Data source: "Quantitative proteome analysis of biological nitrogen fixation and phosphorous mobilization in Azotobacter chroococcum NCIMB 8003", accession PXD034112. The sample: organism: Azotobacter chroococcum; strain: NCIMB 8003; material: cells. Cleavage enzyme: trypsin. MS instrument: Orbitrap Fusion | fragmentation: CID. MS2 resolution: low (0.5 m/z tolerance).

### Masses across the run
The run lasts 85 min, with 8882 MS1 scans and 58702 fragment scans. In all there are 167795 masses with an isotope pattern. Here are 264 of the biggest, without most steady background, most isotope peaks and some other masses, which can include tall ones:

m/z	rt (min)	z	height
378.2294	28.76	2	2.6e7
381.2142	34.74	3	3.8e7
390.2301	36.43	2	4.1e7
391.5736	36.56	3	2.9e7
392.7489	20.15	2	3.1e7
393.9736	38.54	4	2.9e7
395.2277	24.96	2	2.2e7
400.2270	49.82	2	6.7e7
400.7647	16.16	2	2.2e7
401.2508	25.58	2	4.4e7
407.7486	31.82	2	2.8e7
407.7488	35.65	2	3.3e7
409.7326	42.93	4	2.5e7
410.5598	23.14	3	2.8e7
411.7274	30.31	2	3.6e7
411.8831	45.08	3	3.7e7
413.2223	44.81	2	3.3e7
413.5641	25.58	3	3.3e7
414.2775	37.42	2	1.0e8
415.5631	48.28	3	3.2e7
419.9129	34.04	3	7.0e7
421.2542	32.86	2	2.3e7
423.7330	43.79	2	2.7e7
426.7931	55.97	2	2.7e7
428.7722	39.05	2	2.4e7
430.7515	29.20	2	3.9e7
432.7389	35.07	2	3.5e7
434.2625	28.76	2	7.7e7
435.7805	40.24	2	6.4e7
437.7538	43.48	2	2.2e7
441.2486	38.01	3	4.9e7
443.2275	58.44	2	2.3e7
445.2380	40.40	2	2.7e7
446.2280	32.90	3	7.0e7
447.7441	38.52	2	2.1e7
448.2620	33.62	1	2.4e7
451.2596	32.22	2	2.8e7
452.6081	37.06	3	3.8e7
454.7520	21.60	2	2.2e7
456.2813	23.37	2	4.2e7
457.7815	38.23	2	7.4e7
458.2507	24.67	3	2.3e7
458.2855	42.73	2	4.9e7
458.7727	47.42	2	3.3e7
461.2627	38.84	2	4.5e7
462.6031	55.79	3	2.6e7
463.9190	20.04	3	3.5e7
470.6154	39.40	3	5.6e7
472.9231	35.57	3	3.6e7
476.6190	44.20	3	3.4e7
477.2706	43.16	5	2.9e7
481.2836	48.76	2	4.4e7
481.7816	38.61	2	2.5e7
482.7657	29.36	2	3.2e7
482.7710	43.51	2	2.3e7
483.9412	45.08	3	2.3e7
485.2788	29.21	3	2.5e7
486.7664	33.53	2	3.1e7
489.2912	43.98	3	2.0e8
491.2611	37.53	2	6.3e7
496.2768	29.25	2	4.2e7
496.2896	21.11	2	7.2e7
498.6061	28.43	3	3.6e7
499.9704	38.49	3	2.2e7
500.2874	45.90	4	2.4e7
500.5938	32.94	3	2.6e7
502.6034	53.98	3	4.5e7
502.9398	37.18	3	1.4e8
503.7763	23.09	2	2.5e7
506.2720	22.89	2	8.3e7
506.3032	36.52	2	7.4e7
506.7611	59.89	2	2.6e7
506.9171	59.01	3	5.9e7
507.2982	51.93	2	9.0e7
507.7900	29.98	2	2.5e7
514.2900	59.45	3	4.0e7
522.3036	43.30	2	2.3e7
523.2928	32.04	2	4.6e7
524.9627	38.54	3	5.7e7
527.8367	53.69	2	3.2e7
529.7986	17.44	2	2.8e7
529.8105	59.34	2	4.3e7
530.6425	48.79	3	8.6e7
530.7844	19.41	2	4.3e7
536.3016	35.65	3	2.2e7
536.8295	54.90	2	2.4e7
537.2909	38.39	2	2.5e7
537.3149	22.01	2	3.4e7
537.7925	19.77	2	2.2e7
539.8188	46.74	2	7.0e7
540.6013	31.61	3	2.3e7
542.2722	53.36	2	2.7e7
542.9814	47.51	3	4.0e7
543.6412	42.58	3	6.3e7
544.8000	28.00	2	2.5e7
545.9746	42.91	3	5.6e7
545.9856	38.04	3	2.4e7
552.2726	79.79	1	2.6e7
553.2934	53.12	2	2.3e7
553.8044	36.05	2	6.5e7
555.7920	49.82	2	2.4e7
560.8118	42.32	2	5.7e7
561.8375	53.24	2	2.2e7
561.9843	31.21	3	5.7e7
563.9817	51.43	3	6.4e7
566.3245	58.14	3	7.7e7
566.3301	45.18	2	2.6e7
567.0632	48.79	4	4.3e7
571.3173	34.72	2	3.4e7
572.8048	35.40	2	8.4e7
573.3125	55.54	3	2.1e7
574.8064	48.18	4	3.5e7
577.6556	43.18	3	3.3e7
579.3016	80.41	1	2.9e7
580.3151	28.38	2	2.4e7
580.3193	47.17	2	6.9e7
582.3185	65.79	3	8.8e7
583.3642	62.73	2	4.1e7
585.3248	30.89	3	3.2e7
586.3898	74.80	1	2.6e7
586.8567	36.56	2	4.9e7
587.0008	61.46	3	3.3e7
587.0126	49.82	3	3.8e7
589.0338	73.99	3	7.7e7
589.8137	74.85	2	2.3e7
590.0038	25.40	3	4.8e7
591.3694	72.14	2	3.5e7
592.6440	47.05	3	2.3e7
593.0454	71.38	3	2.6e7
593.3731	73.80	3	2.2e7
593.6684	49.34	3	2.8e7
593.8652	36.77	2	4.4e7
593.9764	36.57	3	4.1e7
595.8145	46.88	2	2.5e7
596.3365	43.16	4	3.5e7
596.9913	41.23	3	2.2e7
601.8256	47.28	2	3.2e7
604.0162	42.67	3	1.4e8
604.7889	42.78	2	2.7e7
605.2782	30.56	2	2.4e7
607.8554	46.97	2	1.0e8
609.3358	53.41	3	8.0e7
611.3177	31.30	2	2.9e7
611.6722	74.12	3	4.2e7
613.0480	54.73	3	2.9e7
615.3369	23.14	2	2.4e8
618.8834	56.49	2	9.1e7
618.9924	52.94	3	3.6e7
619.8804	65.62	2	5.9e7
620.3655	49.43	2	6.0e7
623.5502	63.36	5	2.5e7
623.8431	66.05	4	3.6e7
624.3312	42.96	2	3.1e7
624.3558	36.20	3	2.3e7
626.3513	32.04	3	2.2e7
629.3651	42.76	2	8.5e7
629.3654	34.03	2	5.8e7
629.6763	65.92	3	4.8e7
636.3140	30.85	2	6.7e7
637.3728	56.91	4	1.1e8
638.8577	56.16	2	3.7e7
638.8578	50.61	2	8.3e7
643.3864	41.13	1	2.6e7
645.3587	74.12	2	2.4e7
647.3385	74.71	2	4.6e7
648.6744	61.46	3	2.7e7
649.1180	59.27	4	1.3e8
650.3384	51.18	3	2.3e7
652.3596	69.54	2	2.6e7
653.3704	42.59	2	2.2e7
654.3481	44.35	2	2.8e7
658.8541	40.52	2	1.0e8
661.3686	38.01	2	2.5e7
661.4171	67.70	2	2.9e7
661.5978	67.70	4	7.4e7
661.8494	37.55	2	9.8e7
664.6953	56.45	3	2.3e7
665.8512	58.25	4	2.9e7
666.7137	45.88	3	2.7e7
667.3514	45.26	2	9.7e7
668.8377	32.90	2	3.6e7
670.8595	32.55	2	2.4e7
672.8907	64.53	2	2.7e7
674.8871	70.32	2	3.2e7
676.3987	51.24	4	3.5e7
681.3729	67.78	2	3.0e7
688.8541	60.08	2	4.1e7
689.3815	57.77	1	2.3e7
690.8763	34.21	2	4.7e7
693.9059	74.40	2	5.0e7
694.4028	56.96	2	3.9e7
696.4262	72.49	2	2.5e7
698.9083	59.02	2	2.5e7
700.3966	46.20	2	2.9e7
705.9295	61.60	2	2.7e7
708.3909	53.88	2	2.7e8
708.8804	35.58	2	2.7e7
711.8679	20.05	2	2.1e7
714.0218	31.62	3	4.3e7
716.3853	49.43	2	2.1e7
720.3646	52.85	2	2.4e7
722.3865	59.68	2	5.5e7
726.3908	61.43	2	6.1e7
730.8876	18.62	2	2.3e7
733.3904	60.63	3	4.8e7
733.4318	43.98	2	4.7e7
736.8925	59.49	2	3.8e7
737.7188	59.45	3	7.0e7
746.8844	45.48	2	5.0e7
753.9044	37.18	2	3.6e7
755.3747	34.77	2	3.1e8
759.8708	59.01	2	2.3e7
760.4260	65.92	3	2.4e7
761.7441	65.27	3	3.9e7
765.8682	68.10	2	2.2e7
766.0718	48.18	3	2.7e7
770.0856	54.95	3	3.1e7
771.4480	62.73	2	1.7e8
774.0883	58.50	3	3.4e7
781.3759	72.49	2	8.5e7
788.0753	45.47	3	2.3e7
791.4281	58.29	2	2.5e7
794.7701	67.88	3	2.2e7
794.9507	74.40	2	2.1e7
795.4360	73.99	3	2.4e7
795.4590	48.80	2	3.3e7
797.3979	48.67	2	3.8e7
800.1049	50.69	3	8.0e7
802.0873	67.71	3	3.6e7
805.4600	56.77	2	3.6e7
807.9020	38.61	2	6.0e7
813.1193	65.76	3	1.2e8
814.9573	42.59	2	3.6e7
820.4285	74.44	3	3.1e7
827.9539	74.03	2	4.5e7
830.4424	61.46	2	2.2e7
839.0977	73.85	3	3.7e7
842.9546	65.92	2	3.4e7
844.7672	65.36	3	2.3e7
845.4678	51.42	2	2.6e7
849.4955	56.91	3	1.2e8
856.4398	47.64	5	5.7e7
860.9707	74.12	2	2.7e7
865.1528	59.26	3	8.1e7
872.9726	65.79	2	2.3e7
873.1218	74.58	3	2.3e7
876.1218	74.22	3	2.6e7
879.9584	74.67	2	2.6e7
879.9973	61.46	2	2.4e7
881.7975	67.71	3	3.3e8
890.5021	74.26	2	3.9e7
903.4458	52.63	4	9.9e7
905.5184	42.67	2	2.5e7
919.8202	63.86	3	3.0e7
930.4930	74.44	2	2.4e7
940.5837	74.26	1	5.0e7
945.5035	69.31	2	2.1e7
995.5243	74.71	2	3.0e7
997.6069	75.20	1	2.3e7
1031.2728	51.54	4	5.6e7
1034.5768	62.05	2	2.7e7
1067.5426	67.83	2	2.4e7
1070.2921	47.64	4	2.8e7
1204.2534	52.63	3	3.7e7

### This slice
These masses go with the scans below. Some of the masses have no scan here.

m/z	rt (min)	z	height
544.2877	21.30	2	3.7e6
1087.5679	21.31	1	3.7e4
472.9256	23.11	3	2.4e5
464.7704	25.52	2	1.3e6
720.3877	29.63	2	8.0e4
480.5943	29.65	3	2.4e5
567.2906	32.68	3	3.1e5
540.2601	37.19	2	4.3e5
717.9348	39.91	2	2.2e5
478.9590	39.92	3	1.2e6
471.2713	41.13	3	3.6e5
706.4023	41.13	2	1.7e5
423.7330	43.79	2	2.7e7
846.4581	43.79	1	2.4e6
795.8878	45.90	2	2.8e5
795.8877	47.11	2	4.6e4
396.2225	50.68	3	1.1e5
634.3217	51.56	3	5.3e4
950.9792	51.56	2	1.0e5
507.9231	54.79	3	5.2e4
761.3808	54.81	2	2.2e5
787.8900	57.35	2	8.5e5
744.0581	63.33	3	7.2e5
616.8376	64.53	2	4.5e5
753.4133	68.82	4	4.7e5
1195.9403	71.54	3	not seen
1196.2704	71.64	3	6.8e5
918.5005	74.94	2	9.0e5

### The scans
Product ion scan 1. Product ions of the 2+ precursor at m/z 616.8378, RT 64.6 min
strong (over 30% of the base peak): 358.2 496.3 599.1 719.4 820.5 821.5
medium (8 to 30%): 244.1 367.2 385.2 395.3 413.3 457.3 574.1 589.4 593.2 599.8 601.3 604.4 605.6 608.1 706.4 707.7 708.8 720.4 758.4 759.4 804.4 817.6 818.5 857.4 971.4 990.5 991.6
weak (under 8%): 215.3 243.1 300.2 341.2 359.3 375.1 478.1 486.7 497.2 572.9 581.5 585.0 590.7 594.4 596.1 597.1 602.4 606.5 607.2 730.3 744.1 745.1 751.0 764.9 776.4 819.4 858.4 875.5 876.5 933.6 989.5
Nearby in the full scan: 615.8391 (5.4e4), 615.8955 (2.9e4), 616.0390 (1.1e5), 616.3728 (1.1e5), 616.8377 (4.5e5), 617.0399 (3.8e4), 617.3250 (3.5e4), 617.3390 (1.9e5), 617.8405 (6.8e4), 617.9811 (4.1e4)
Assignments:
820.5,y7
719.4,y6
358.2,y3
821.5,y7 isotope
244.1,y2
990.5,y9
857.4,b8-H2O
608.1,precursor-H2O++
720.4,y6 isotope
604.4,y5
395.3,b4-H2O
758.4,b7-H2O
457.3,y4
991.6,y9 isotope
385.2,a4
971.4,b9-H2O
413.3,b4
759.4,b7-H2O isotope
858.4,b8-H2O isotope
875.5,b8
300.2,b3
933.6,y8
776.4,b7
341.2,y3-NH3
215.3,a2
989.5,b9
243.1,b2
359.3,y3 isotope
876.5,b8 isotope
Putative IDs:
#1 ELGITDFVNPK | about even
#2 ELGLTDFVNPK | about even

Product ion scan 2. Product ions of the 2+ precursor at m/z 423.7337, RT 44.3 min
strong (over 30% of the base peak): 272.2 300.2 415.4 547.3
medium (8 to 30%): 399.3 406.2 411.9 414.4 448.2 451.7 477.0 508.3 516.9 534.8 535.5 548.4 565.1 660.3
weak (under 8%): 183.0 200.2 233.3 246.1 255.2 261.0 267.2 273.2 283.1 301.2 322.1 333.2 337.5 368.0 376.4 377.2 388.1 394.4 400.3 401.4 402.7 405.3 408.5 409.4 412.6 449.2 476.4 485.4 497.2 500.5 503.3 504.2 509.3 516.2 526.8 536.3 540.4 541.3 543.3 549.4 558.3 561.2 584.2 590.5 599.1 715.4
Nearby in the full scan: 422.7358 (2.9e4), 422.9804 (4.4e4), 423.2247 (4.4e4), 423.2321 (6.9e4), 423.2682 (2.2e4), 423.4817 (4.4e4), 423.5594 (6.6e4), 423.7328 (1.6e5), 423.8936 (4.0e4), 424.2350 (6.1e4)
Assignments:
547.3,y5
300.2,b2
272.2,a2
548.4,y5 isotope
448.2,y4
399.3,b3
660.3,y6
333.2,y3
246.1,y2
400.3,b3 isotope
449.2,y4 isotope
Putative IDs:
#1 WLVDSAR | almost certain

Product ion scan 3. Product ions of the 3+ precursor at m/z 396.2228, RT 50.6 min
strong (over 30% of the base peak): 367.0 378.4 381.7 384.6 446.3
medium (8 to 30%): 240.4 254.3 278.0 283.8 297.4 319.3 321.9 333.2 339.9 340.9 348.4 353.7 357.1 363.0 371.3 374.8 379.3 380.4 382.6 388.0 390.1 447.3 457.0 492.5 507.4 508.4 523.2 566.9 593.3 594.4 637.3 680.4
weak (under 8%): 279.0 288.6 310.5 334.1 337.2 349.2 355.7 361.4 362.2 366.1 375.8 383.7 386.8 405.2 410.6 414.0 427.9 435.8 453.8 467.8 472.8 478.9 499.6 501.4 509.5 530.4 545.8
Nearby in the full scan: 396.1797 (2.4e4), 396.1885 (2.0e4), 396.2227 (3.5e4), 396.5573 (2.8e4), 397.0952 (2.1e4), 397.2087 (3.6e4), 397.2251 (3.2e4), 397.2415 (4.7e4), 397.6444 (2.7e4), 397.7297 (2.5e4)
Assignments:
446.3,y3
340.9,y5++
593.3,y4
680.4,y5
371.3,b7++
333.2,y2
254.3,b5++
447.3,y3 isotope
501.4,y8++
427.9,b8++
Putative IDs:
#1 GQHLASFLWK | highly likely

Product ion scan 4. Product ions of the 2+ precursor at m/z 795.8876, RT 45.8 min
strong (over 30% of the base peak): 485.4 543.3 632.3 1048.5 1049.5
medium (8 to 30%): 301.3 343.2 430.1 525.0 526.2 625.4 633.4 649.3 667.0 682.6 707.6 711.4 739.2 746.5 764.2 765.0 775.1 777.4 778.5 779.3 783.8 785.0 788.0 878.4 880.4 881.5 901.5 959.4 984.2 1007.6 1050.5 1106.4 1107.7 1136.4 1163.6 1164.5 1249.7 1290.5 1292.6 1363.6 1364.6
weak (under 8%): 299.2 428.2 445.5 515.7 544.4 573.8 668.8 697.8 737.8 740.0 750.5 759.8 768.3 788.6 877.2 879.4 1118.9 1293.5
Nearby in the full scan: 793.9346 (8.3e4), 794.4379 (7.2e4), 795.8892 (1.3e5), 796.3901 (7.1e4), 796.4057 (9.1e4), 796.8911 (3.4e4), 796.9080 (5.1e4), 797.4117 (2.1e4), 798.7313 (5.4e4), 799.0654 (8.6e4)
Assignments:
1048.5,y10
1049.5,y10 isotope
543.3,b5
485.4,y5
632.3,y6
779.3,y7
959.4,b9
1163.6,y11
1106.4,b10
682.6,y13++
1164.5,y11 isotope
1364.6,y13 isotope
1363.6,y13
1292.6,y12
525.0,y10++ or b5-H2O
880.4,y8
301.3,y3
633.4,y6 isotope
711.4,b7
1290.5,b12
428.2,b4
515.7,y10-H2O++
299.2,b3
1293.5,y12 isotope
544.4,b5 isotope
Putative IDs:
#1 INAEDPATFM[Oxidation]PSPGK | almost certain

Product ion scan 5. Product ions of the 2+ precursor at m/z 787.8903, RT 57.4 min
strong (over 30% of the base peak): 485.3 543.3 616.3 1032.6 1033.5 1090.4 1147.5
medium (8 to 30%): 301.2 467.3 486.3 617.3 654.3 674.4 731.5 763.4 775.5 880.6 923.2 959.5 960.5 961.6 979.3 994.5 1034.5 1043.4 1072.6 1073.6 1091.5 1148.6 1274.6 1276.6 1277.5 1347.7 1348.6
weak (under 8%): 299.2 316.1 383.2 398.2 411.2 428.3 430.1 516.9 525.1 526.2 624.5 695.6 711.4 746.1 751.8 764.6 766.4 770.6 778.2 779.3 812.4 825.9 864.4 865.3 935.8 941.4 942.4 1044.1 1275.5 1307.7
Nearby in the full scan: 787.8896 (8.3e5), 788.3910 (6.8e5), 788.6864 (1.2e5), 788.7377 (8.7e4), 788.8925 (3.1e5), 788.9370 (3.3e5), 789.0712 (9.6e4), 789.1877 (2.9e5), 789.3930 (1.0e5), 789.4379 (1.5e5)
Relative to scan 4, the neutral mass is about 15.99 Da lighter. Recurring here: that scan's b3, b4, b5, b7, b9, y3 and y5. Shifted by that mass: scan 4's b10 to 1090.4, b12 to 1274.6, y6 to 616.3, y7 to 763.4, y8 to 864.4.
Assignments:
1032.6,y10
485.3,y5
1090.4,b10
616.3,y6
1033.5,y10 isotope
1147.5,y11
543.3,b5
1276.6,y12
301.2,y3
1091.5,b10 isotope
1148.6,y11 isotope
959.5,b9
1347.7,y13
763.4,y7
731.5,y14++
1073.6,b10-NH3
467.3,y5-H2O
674.4,y13++
1274.6,b12
486.3,y5 isotope
960.5,b9 isotope
1072.6,b10-H2O
617.3,y6 isotope
1277.5,y12 isotope
1348.6,y13 isotope
526.2,b5-NH3
711.4,b7
299.2,b3
864.4,y8
764.6,y7 isotope
942.4,b9-NH3
812.4,b8
941.4,b9-H2O
1275.5,b12 isotope
428.3,b4
516.9,y10++
411.2,b4-NH3
Putative IDs:
#1 INAEDPATFMPSPGK | almost certain

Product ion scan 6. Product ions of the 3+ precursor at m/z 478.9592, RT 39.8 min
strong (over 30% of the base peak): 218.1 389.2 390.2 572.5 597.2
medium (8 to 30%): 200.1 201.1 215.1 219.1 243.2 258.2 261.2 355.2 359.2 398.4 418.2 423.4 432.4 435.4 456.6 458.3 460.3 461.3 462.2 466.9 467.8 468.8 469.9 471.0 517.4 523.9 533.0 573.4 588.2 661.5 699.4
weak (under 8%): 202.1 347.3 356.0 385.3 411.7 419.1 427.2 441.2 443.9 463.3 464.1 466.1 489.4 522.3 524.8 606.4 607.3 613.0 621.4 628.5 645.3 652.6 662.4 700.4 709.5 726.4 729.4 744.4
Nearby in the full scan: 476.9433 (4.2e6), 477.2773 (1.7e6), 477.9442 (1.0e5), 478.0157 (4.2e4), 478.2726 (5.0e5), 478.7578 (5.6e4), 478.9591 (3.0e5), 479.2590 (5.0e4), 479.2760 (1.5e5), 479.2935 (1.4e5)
Assignments:
597.2,y10++
572.5,y5
533.0,y9++
661.5,y11++
432.4,b7++
215.1,a2
458.3,y4
359.2,y3
573.4,y5 isotope
423.4,b7-H2O++
243.2,b2
398.4,y10+++
489.4,b8++
726.4,b6
Putative IDs:
#1 LEKELLHNVALR | almost certain

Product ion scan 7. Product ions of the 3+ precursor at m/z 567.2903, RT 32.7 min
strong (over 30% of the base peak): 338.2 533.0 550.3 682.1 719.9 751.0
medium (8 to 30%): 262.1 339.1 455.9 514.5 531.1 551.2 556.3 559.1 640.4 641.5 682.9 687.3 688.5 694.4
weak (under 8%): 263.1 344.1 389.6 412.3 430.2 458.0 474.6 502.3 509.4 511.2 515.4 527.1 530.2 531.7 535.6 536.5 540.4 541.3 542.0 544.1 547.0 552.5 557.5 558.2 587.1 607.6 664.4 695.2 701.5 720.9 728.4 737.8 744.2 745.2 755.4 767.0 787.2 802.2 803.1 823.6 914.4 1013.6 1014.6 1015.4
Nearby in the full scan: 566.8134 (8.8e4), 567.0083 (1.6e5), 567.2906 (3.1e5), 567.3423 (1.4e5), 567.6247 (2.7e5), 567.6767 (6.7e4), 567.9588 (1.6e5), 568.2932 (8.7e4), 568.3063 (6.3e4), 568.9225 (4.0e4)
Assignments:
682.1,b12++
338.2,y2
550.3,y4
640.4,b6
687.3,y5
531.1,y8++
551.2,y4 isotope
641.5,b6 isotope
1013.6,b9
1014.6,b9 isotope
914.4,b8
412.3,b4
701.5,y11++
Putative IDs:
#1 ARAIIDNC[Carbamidomethyl]VHPDYR | almost certain

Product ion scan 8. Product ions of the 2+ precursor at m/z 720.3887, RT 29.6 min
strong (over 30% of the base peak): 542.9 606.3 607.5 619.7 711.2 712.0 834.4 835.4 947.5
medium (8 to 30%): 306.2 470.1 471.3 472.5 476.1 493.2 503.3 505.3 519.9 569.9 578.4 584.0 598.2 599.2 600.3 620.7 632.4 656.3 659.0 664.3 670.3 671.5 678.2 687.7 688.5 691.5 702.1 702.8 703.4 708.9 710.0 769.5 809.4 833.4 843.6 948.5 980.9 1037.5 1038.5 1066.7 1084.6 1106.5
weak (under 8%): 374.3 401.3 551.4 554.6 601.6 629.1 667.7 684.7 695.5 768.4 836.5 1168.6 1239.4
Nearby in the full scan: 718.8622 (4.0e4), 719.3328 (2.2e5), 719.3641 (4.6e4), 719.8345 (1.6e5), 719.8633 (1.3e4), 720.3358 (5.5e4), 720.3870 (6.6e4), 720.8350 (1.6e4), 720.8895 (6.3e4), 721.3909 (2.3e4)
Assignments:
834.4,y7
711.2,precursor-H2O++
542.9,y9++
607.5,y10++
947.5,y8
835.4,y7 isotope
606.3,b5
493.2,b4
632.4,y5
578.4,a5
948.5,y8 isotope
503.3,y4
1084.6,y9
374.3,y3
Putative IDs:
#1 ILEHLSDEEKAR | almost certain

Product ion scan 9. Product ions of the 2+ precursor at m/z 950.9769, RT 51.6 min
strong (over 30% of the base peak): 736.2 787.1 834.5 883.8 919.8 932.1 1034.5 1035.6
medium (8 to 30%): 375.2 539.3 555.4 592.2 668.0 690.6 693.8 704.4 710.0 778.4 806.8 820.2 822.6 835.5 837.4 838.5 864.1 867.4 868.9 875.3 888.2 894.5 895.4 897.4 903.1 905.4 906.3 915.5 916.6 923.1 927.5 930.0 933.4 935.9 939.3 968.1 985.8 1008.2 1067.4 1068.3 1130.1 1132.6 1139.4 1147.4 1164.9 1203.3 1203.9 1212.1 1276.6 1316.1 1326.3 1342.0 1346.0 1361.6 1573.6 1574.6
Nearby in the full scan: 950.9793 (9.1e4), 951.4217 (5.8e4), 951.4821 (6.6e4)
Assignments:
834.5,y8
787.1,y15++
1034.5,y10
736.2,b8-H2O
905.4,y9
1067.4,b11
375.2,y3
822.6,y16++
835.5,y8 isotope
1276.6,y12
867.4,b9
1068.3,b11 isotope
Putative IDs:
#1 EAGAPAQEIEAGSSEVSIR | almost certain

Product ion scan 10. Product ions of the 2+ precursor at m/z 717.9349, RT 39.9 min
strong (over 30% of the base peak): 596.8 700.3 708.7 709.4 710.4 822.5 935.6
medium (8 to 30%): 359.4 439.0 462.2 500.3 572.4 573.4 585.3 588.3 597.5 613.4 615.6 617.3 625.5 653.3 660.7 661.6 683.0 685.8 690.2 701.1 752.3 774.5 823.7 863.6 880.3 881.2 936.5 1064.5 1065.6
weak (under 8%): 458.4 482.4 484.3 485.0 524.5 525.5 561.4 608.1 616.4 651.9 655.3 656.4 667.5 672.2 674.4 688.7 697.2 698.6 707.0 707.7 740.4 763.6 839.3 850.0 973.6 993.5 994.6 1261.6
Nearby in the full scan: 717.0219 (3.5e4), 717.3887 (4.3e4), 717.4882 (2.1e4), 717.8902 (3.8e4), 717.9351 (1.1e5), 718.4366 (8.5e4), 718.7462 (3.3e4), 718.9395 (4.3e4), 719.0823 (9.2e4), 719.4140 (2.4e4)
The same neutral mass as scan 6, at another charge and at about the same time. Shared peaks include scan 6's y3, y4, y5 and y10++.
Assignments:
709.4,y6
596.8,y10++
935.6,y8
710.4,y6 isotope
708.7,precursor-H2O++
822.5,y7
572.4,y5
359.4,y3
500.3,b4
1064.5,y9
823.7,y7 isotope
613.4,b5
936.5,y8 isotope
1065.6,y9 isotope
863.6,b7
573.4,y5 isotope
482.4,b4-H2O
458.4,y4
698.6,a6
Putative IDs:
#1 LEKELLHNVALR | almost certain

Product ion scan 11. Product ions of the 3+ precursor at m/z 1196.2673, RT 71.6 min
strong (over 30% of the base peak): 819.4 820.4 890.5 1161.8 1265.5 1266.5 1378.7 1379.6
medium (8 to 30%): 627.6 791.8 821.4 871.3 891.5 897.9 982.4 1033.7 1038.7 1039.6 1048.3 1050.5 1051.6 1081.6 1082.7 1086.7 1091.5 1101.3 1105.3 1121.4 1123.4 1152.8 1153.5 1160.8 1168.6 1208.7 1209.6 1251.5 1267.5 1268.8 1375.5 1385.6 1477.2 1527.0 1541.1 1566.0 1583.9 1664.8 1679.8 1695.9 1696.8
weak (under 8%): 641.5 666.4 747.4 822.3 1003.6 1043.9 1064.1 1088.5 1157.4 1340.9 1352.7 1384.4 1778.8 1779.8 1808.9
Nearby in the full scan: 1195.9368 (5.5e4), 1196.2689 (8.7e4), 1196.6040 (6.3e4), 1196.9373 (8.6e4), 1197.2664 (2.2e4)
Assignments:
819.4,y9
1265.5,y14
1266.5,y14 isotope
820.4,y9 isotope
890.5,y10
1161.8,b22++
1378.7,y15
1051.6,b10-H2O
1050.5,y11
1105.3,b21++
1152.8,b22-H2O++
1695.9,b16
1168.6,b11
1082.7,y33+++
1541.1,b31++
1121.4,y12
891.5,y10 isotope
871.3,b8
1208.7,y13
1477.2,b29++
1679.8,y34++
1696.8,b16 isotope
1566.0,y32++
1808.9,b17
1779.8,y19 isotope
1778.8,y19
Putative IDs:
#1 EVLDSRGNPTVEADVILDN[Deamidated]GIIGSAC[Carbamidomethyl]APSGASTGSR | more likely than not
#2 EVLDSRGNPTVEADVLLDN[Deamidated]GIIGSAC[Carbamidomethyl]APSGASTGSR | less likely

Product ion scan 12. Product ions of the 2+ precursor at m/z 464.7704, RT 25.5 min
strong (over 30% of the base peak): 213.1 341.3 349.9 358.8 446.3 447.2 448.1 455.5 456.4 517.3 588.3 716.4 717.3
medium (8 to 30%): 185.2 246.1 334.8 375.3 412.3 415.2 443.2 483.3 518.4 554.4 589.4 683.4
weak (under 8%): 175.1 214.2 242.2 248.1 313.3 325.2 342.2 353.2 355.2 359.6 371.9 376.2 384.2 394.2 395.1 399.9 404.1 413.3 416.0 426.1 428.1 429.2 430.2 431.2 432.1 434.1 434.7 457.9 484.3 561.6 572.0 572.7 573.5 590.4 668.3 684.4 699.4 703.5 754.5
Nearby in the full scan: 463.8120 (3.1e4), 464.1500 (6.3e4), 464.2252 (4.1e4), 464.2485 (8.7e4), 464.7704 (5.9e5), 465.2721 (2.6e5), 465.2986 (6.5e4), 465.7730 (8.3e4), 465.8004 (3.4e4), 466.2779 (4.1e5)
Assignments:
358.8,y7++
716.4,y7
588.3,y6
517.3,y5
446.3,y4
341.3,b3
455.5,precursor-H2O++
717.3,y7 isotope
213.1,b2
412.3,b4
375.3,y3
589.4,y6 isotope
185.2,a2
483.3,b5
415.2,y8++
518.4,y5 isotope
554.4,b6
246.1,y2
683.4,b7
376.2,y3 isotope
484.3,b5 isotope
413.3,b4 isotope
754.5,b8
313.3,a3
394.2,b4-H2O
175.1,y1
684.4,b7 isotope
699.4,y7-NH3
Putative IDs:
#1 VLQAAAEAR | almost certain

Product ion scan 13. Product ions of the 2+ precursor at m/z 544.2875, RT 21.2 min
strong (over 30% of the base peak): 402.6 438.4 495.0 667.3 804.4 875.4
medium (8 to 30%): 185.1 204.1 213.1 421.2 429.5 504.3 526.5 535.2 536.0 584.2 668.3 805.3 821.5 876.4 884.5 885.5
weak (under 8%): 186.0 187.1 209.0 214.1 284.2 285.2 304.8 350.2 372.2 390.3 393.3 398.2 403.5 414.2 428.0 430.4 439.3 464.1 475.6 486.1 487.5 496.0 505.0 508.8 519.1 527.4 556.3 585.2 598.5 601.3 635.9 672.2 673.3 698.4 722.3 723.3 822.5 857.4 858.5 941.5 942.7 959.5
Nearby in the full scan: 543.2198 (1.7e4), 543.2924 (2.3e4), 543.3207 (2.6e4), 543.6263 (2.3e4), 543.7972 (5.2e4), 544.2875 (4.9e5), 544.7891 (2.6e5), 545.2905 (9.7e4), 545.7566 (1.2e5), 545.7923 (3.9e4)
Assignments:
438.4,y8++
875.4,y8
667.3,y6
495.0,y9++
402.6,y7++
804.4,y7
884.5,b8
535.2,precursor-H2O++
876.4,y8 isotope
204.1,y2
668.3,y6 isotope
421.2,b4
885.5,b8 isotope
213.1,b2
805.3,y7 isotope
185.1,a2
504.3,y5
584.2,b5
393.3,a4
698.4,b6
390.3,y4
284.2,b3
857.4,y8-H2O
941.5,b9
372.2,y4-H2O
556.3,a5
585.2,b5 isotope
Putative IDs:
#1 VLAHYNGEGK | almost certain

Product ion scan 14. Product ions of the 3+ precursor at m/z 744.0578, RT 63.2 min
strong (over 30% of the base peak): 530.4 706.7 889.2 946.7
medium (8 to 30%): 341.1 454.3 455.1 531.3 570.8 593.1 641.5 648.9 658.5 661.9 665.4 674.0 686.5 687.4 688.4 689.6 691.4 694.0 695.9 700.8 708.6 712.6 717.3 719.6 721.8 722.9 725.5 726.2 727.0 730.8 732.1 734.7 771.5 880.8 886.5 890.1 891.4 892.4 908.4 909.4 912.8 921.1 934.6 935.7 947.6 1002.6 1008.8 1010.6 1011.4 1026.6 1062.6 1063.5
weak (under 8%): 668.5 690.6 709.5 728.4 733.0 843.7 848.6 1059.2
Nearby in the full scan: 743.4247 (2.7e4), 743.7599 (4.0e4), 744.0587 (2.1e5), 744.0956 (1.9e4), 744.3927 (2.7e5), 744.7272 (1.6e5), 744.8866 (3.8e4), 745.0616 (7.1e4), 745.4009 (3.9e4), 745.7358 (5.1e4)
Assignments:
706.7,y18+++
889.2,y15++
946.7,y16++
530.4,y5
1010.6,y17++
454.3,b4
908.4,b8
648.9,b11++
661.9,y11++
934.6,y8
909.4,b8 isotope
658.5,y6
771.5,y7
1062.6,y9
891.4,b8-NH3
531.3,y5 isotope
1063.5,y9 isotope
1059.2,y18++
Putative IDs:
#1 LPQDPWGNPYQYLQPGTKK | almost certain

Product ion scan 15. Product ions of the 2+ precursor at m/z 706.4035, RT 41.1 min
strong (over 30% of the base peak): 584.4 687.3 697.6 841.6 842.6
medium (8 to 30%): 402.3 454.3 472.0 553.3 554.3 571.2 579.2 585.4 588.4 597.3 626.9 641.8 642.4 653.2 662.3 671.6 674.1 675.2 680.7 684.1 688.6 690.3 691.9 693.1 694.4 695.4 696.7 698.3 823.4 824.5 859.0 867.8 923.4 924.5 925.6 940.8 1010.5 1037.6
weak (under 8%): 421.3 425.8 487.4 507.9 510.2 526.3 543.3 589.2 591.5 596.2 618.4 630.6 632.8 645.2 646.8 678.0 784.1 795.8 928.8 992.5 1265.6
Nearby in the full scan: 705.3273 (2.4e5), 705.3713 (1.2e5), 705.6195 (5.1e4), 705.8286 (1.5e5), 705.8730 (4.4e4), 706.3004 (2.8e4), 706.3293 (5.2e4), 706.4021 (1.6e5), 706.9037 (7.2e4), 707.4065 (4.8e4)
Assignments:
841.6,y8
697.6,precursor-H2O++
842.6,y8 isotope
584.4,y11++
571.2,b5
454.3,b4-H2O
553.3,b5-H2O
940.8,y9
641.8,y12++
1010.5,b9
472.0,b4
1037.6,y10-NH3
402.3,y4
824.5,y8-NH3
421.3,y8++
992.5,b9-H2O
645.2,y6
543.3,a5
Putative IDs:
#1 EDLNVPVKDGVVK | almost certain

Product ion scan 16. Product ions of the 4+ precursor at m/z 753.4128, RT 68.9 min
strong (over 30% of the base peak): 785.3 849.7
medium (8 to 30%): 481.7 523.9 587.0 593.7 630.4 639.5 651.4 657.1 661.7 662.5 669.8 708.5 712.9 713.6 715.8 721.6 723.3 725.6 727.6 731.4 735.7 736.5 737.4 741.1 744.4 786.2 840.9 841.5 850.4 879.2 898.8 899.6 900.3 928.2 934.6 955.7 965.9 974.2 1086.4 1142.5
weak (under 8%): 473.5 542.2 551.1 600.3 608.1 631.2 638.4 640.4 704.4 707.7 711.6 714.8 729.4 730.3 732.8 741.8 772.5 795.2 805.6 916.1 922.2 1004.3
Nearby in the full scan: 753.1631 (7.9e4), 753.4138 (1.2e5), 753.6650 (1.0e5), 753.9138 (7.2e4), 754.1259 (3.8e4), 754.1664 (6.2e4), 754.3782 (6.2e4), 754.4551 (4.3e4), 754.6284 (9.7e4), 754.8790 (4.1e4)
Assignments: no assignments
Putative IDs: no peptide assigned

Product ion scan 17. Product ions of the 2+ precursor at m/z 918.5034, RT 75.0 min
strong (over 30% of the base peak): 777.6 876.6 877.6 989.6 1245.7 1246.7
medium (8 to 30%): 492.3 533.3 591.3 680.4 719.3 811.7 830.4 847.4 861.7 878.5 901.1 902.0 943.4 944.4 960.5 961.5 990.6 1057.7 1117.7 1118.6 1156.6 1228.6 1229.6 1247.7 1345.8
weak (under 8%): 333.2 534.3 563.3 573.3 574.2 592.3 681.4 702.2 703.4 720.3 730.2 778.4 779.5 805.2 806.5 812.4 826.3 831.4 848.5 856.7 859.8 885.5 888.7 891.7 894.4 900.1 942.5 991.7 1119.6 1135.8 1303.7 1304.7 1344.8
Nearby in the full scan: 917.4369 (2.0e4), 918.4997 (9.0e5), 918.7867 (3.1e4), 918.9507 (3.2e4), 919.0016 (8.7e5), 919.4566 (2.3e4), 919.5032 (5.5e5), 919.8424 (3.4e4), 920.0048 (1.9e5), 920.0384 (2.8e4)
Assignments:
876.6,y7
877.6,y7 isotope
1245.7,y10
1246.7,y10 isotope
989.6,y8
960.5,b8
990.6,y8 isotope
943.4,b8-NH3
591.3,b5
1117.7,y9
533.3,y4
492.3,b4
847.4,b7
830.4,b7-NH3
961.5,b8 isotope
944.4,b8-NH3 isotope
680.4,y5
719.3,b6
1228.6,y10-NH3
811.7,y13++
1156.6,b10
1229.6,y10-NH3 isotope
1344.8,y11
702.2,b6-NH3
848.5,b7 isotope
574.2,b5-NH3
592.3,b5 isotope
831.4,b7-NH3 isotope
563.3,a5
333.2,y2
942.5,b8-H2O
779.5,y6
720.3,b6 isotope
1303.7,b11
573.3,b5-H2O
534.3,y4 isotope
Putative IDs:
#1 VDYNVQQLPVFSLWK | almost certain

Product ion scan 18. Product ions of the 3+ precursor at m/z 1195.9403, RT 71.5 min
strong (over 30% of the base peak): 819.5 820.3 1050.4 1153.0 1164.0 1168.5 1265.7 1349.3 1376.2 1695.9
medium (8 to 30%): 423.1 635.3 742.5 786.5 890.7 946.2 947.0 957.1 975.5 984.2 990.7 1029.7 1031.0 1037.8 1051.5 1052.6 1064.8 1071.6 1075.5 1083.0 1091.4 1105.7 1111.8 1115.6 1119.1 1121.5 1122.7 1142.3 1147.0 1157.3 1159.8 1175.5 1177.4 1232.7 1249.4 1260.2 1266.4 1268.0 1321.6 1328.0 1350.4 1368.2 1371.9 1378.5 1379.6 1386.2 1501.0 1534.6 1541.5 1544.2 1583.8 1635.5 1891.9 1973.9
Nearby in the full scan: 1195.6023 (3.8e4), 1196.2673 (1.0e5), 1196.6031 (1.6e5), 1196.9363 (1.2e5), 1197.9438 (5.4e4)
Assignments:
1265.7,y14
1153.0,y35+++
819.5,y9
1168.5,b11
1050.4,y11
1695.9,b16
946.2,y20++
635.3,y7
742.5,b14++
1121.5,y12
1379.6,y15 isotope
1378.5,y15
1583.8,b32++
Putative IDs:
#1 EVLDSRGNPTVEADVILDNGIIGSAC[Carbamidomethyl]APSGASTGSR | about even
#2 EVLDSRGNPTVEADVLLDNGIIGSAC[Carbamidomethyl]APSGASTGSR | about even

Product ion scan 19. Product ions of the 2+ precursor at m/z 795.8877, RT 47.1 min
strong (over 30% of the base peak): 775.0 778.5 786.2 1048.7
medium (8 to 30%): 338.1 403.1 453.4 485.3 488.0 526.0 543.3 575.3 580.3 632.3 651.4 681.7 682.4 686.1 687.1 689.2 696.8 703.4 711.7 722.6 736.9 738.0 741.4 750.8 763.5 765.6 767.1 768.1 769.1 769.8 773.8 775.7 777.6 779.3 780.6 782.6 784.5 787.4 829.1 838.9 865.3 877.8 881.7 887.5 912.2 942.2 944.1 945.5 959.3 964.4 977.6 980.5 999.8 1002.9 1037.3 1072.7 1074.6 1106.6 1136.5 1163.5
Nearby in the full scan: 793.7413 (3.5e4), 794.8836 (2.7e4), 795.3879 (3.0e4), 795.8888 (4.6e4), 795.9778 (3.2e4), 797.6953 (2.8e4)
The same precursor as scan 4. Shared peaks include that scan's b5, b9, b10, y5, y6, y10, y11 and y13++.
Assignments:
1048.7,y10
543.3,b5
682.4,y13++
485.3,y5
1106.6,b10
1163.5,y11
632.3,y6
959.3,b9
Putative IDs:
#1 INAEDPATFM[Oxidation]PSPGK | almost certain

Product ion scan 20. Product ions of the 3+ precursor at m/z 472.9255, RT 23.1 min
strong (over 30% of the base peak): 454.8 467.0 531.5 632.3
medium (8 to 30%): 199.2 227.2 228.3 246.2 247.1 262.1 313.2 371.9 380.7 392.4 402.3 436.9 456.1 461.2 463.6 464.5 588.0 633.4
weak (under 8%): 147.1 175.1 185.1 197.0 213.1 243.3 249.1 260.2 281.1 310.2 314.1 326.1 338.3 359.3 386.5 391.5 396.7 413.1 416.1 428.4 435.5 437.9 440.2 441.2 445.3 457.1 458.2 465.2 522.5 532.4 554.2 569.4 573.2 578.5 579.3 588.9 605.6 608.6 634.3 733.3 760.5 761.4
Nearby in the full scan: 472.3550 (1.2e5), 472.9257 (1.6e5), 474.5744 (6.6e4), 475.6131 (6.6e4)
Assignments:
531.5,y9++
588.0,y10++
392.4,y10+++
402.3,y7++
262.1,y2
175.1,y1
Putative IDs:
#1 ELIEEGKRAESR | more likely than not

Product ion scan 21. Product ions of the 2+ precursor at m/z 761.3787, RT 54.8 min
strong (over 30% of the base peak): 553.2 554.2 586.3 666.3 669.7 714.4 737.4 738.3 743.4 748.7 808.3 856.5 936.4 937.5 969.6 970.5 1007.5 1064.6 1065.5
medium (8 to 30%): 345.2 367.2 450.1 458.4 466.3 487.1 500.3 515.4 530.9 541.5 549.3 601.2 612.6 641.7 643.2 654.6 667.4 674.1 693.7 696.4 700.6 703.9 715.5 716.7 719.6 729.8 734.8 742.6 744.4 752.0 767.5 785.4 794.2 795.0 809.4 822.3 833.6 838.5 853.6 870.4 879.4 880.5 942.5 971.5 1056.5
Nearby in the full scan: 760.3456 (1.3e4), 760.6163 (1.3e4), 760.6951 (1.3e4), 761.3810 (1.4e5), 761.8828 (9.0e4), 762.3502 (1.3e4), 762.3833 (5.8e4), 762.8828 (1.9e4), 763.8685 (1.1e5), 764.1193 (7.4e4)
Assignments:
553.2,y4
936.4,y9
1064.6,y11
737.4,y6
808.3,y7
969.6,b11
666.3,y5
586.3,b6
714.4,b8
970.5,b11 isotope
1065.5,y11 isotope
1007.5,y10
738.3,y6 isotope
856.5,b10
554.2,y4 isotope
937.5,y9 isotope
466.3,y3
809.4,y7 isotope
1056.5,b12
785.4,b9
879.4,y8
696.4,b8-H2O
345.2,b3
667.4,y5 isotope
880.5,y8 isotope
515.4,b5
715.5,b8 isotope
767.5,b9-H2O
458.4,b4
Putative IDs:
#1 IAC[Carbamidomethyl]LGAGAAAISC[Carbamidomethyl]MR | almost certain

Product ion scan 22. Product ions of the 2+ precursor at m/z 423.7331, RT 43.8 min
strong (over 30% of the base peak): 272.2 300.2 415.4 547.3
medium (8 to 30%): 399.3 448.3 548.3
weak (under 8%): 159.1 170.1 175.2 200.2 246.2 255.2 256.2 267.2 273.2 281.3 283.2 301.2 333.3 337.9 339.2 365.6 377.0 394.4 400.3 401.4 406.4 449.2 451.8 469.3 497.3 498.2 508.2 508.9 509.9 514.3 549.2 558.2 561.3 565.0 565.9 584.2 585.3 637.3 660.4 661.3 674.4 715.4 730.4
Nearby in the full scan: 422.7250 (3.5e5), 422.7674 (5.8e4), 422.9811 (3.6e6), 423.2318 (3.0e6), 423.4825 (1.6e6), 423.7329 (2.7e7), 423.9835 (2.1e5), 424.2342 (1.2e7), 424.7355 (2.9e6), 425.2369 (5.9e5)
Same precursor as scan 2. Shared peaks include that scan's b2, b3, y2, y3, y4, y5 and y6.
Assignments:
547.3,y5
300.2,b2
272.2,a2
548.3,y5 isotope
448.3,y4
399.3,b3
660.4,y6
333.3,y3
246.2,y2
449.2,y4 isotope
661.3,y6 isotope
400.3,b3 isotope
Putative IDs:
#1 WLVDSAR | almost certain

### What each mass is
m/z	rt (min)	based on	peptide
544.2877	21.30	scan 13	VLAHYNGEGK
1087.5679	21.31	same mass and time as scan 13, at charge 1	VLAHYNGEGK
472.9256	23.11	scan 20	ELIEEGKRAESR (uncertain)
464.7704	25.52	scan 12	VLQAAAEAR
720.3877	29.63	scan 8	ILEHLSDEEKAR
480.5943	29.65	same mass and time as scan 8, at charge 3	ILEHLSDEEKAR
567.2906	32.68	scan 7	ARAIIDNC[Carbamidomethyl]VHPDYR
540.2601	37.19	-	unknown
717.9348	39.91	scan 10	LEKELLHNVALR
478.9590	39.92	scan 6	LEKELLHNVALR
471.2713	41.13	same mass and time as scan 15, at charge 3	EDLNVPVKDGVVK
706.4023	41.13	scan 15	EDLNVPVKDGVVK
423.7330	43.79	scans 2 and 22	WLVDSAR
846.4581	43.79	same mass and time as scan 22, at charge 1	WLVDSAR
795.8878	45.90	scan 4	INAEDPATFM[Oxidation]PSPGK
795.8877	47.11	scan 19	INAEDPATFM[Oxidation]PSPGK
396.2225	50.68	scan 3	GQHLASFLWK
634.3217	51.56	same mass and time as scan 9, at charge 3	EAGAPAQEIEAGSSEVSIR
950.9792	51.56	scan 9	EAGAPAQEIEAGSSEVSIR
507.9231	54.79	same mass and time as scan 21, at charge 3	IAC[Carbamidomethyl]LGAGAAAISC[Carbamidomethyl]MR
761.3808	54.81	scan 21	IAC[Carbamidomethyl]LGAGAAAISC[Carbamidomethyl]MR
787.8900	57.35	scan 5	INAEDPATFMPSPGK
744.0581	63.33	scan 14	LPQDPWGNPYQYLQPGTKK
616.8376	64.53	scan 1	ELGITDFVNPK (I or L uncertain)
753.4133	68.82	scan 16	unknown
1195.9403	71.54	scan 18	EVLDSRGNPTVEADVILDNGIIGSAC[Carbamidomethyl]APSGASTGSR (I or L uncertain)
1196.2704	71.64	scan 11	EVLDSRGNPTVEADVILDN[Deamidated]GIIGSAC[Carbamidomethyl]APSGASTGSR (I or L uncertain)
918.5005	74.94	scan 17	VDYNVQQLPVFSLWK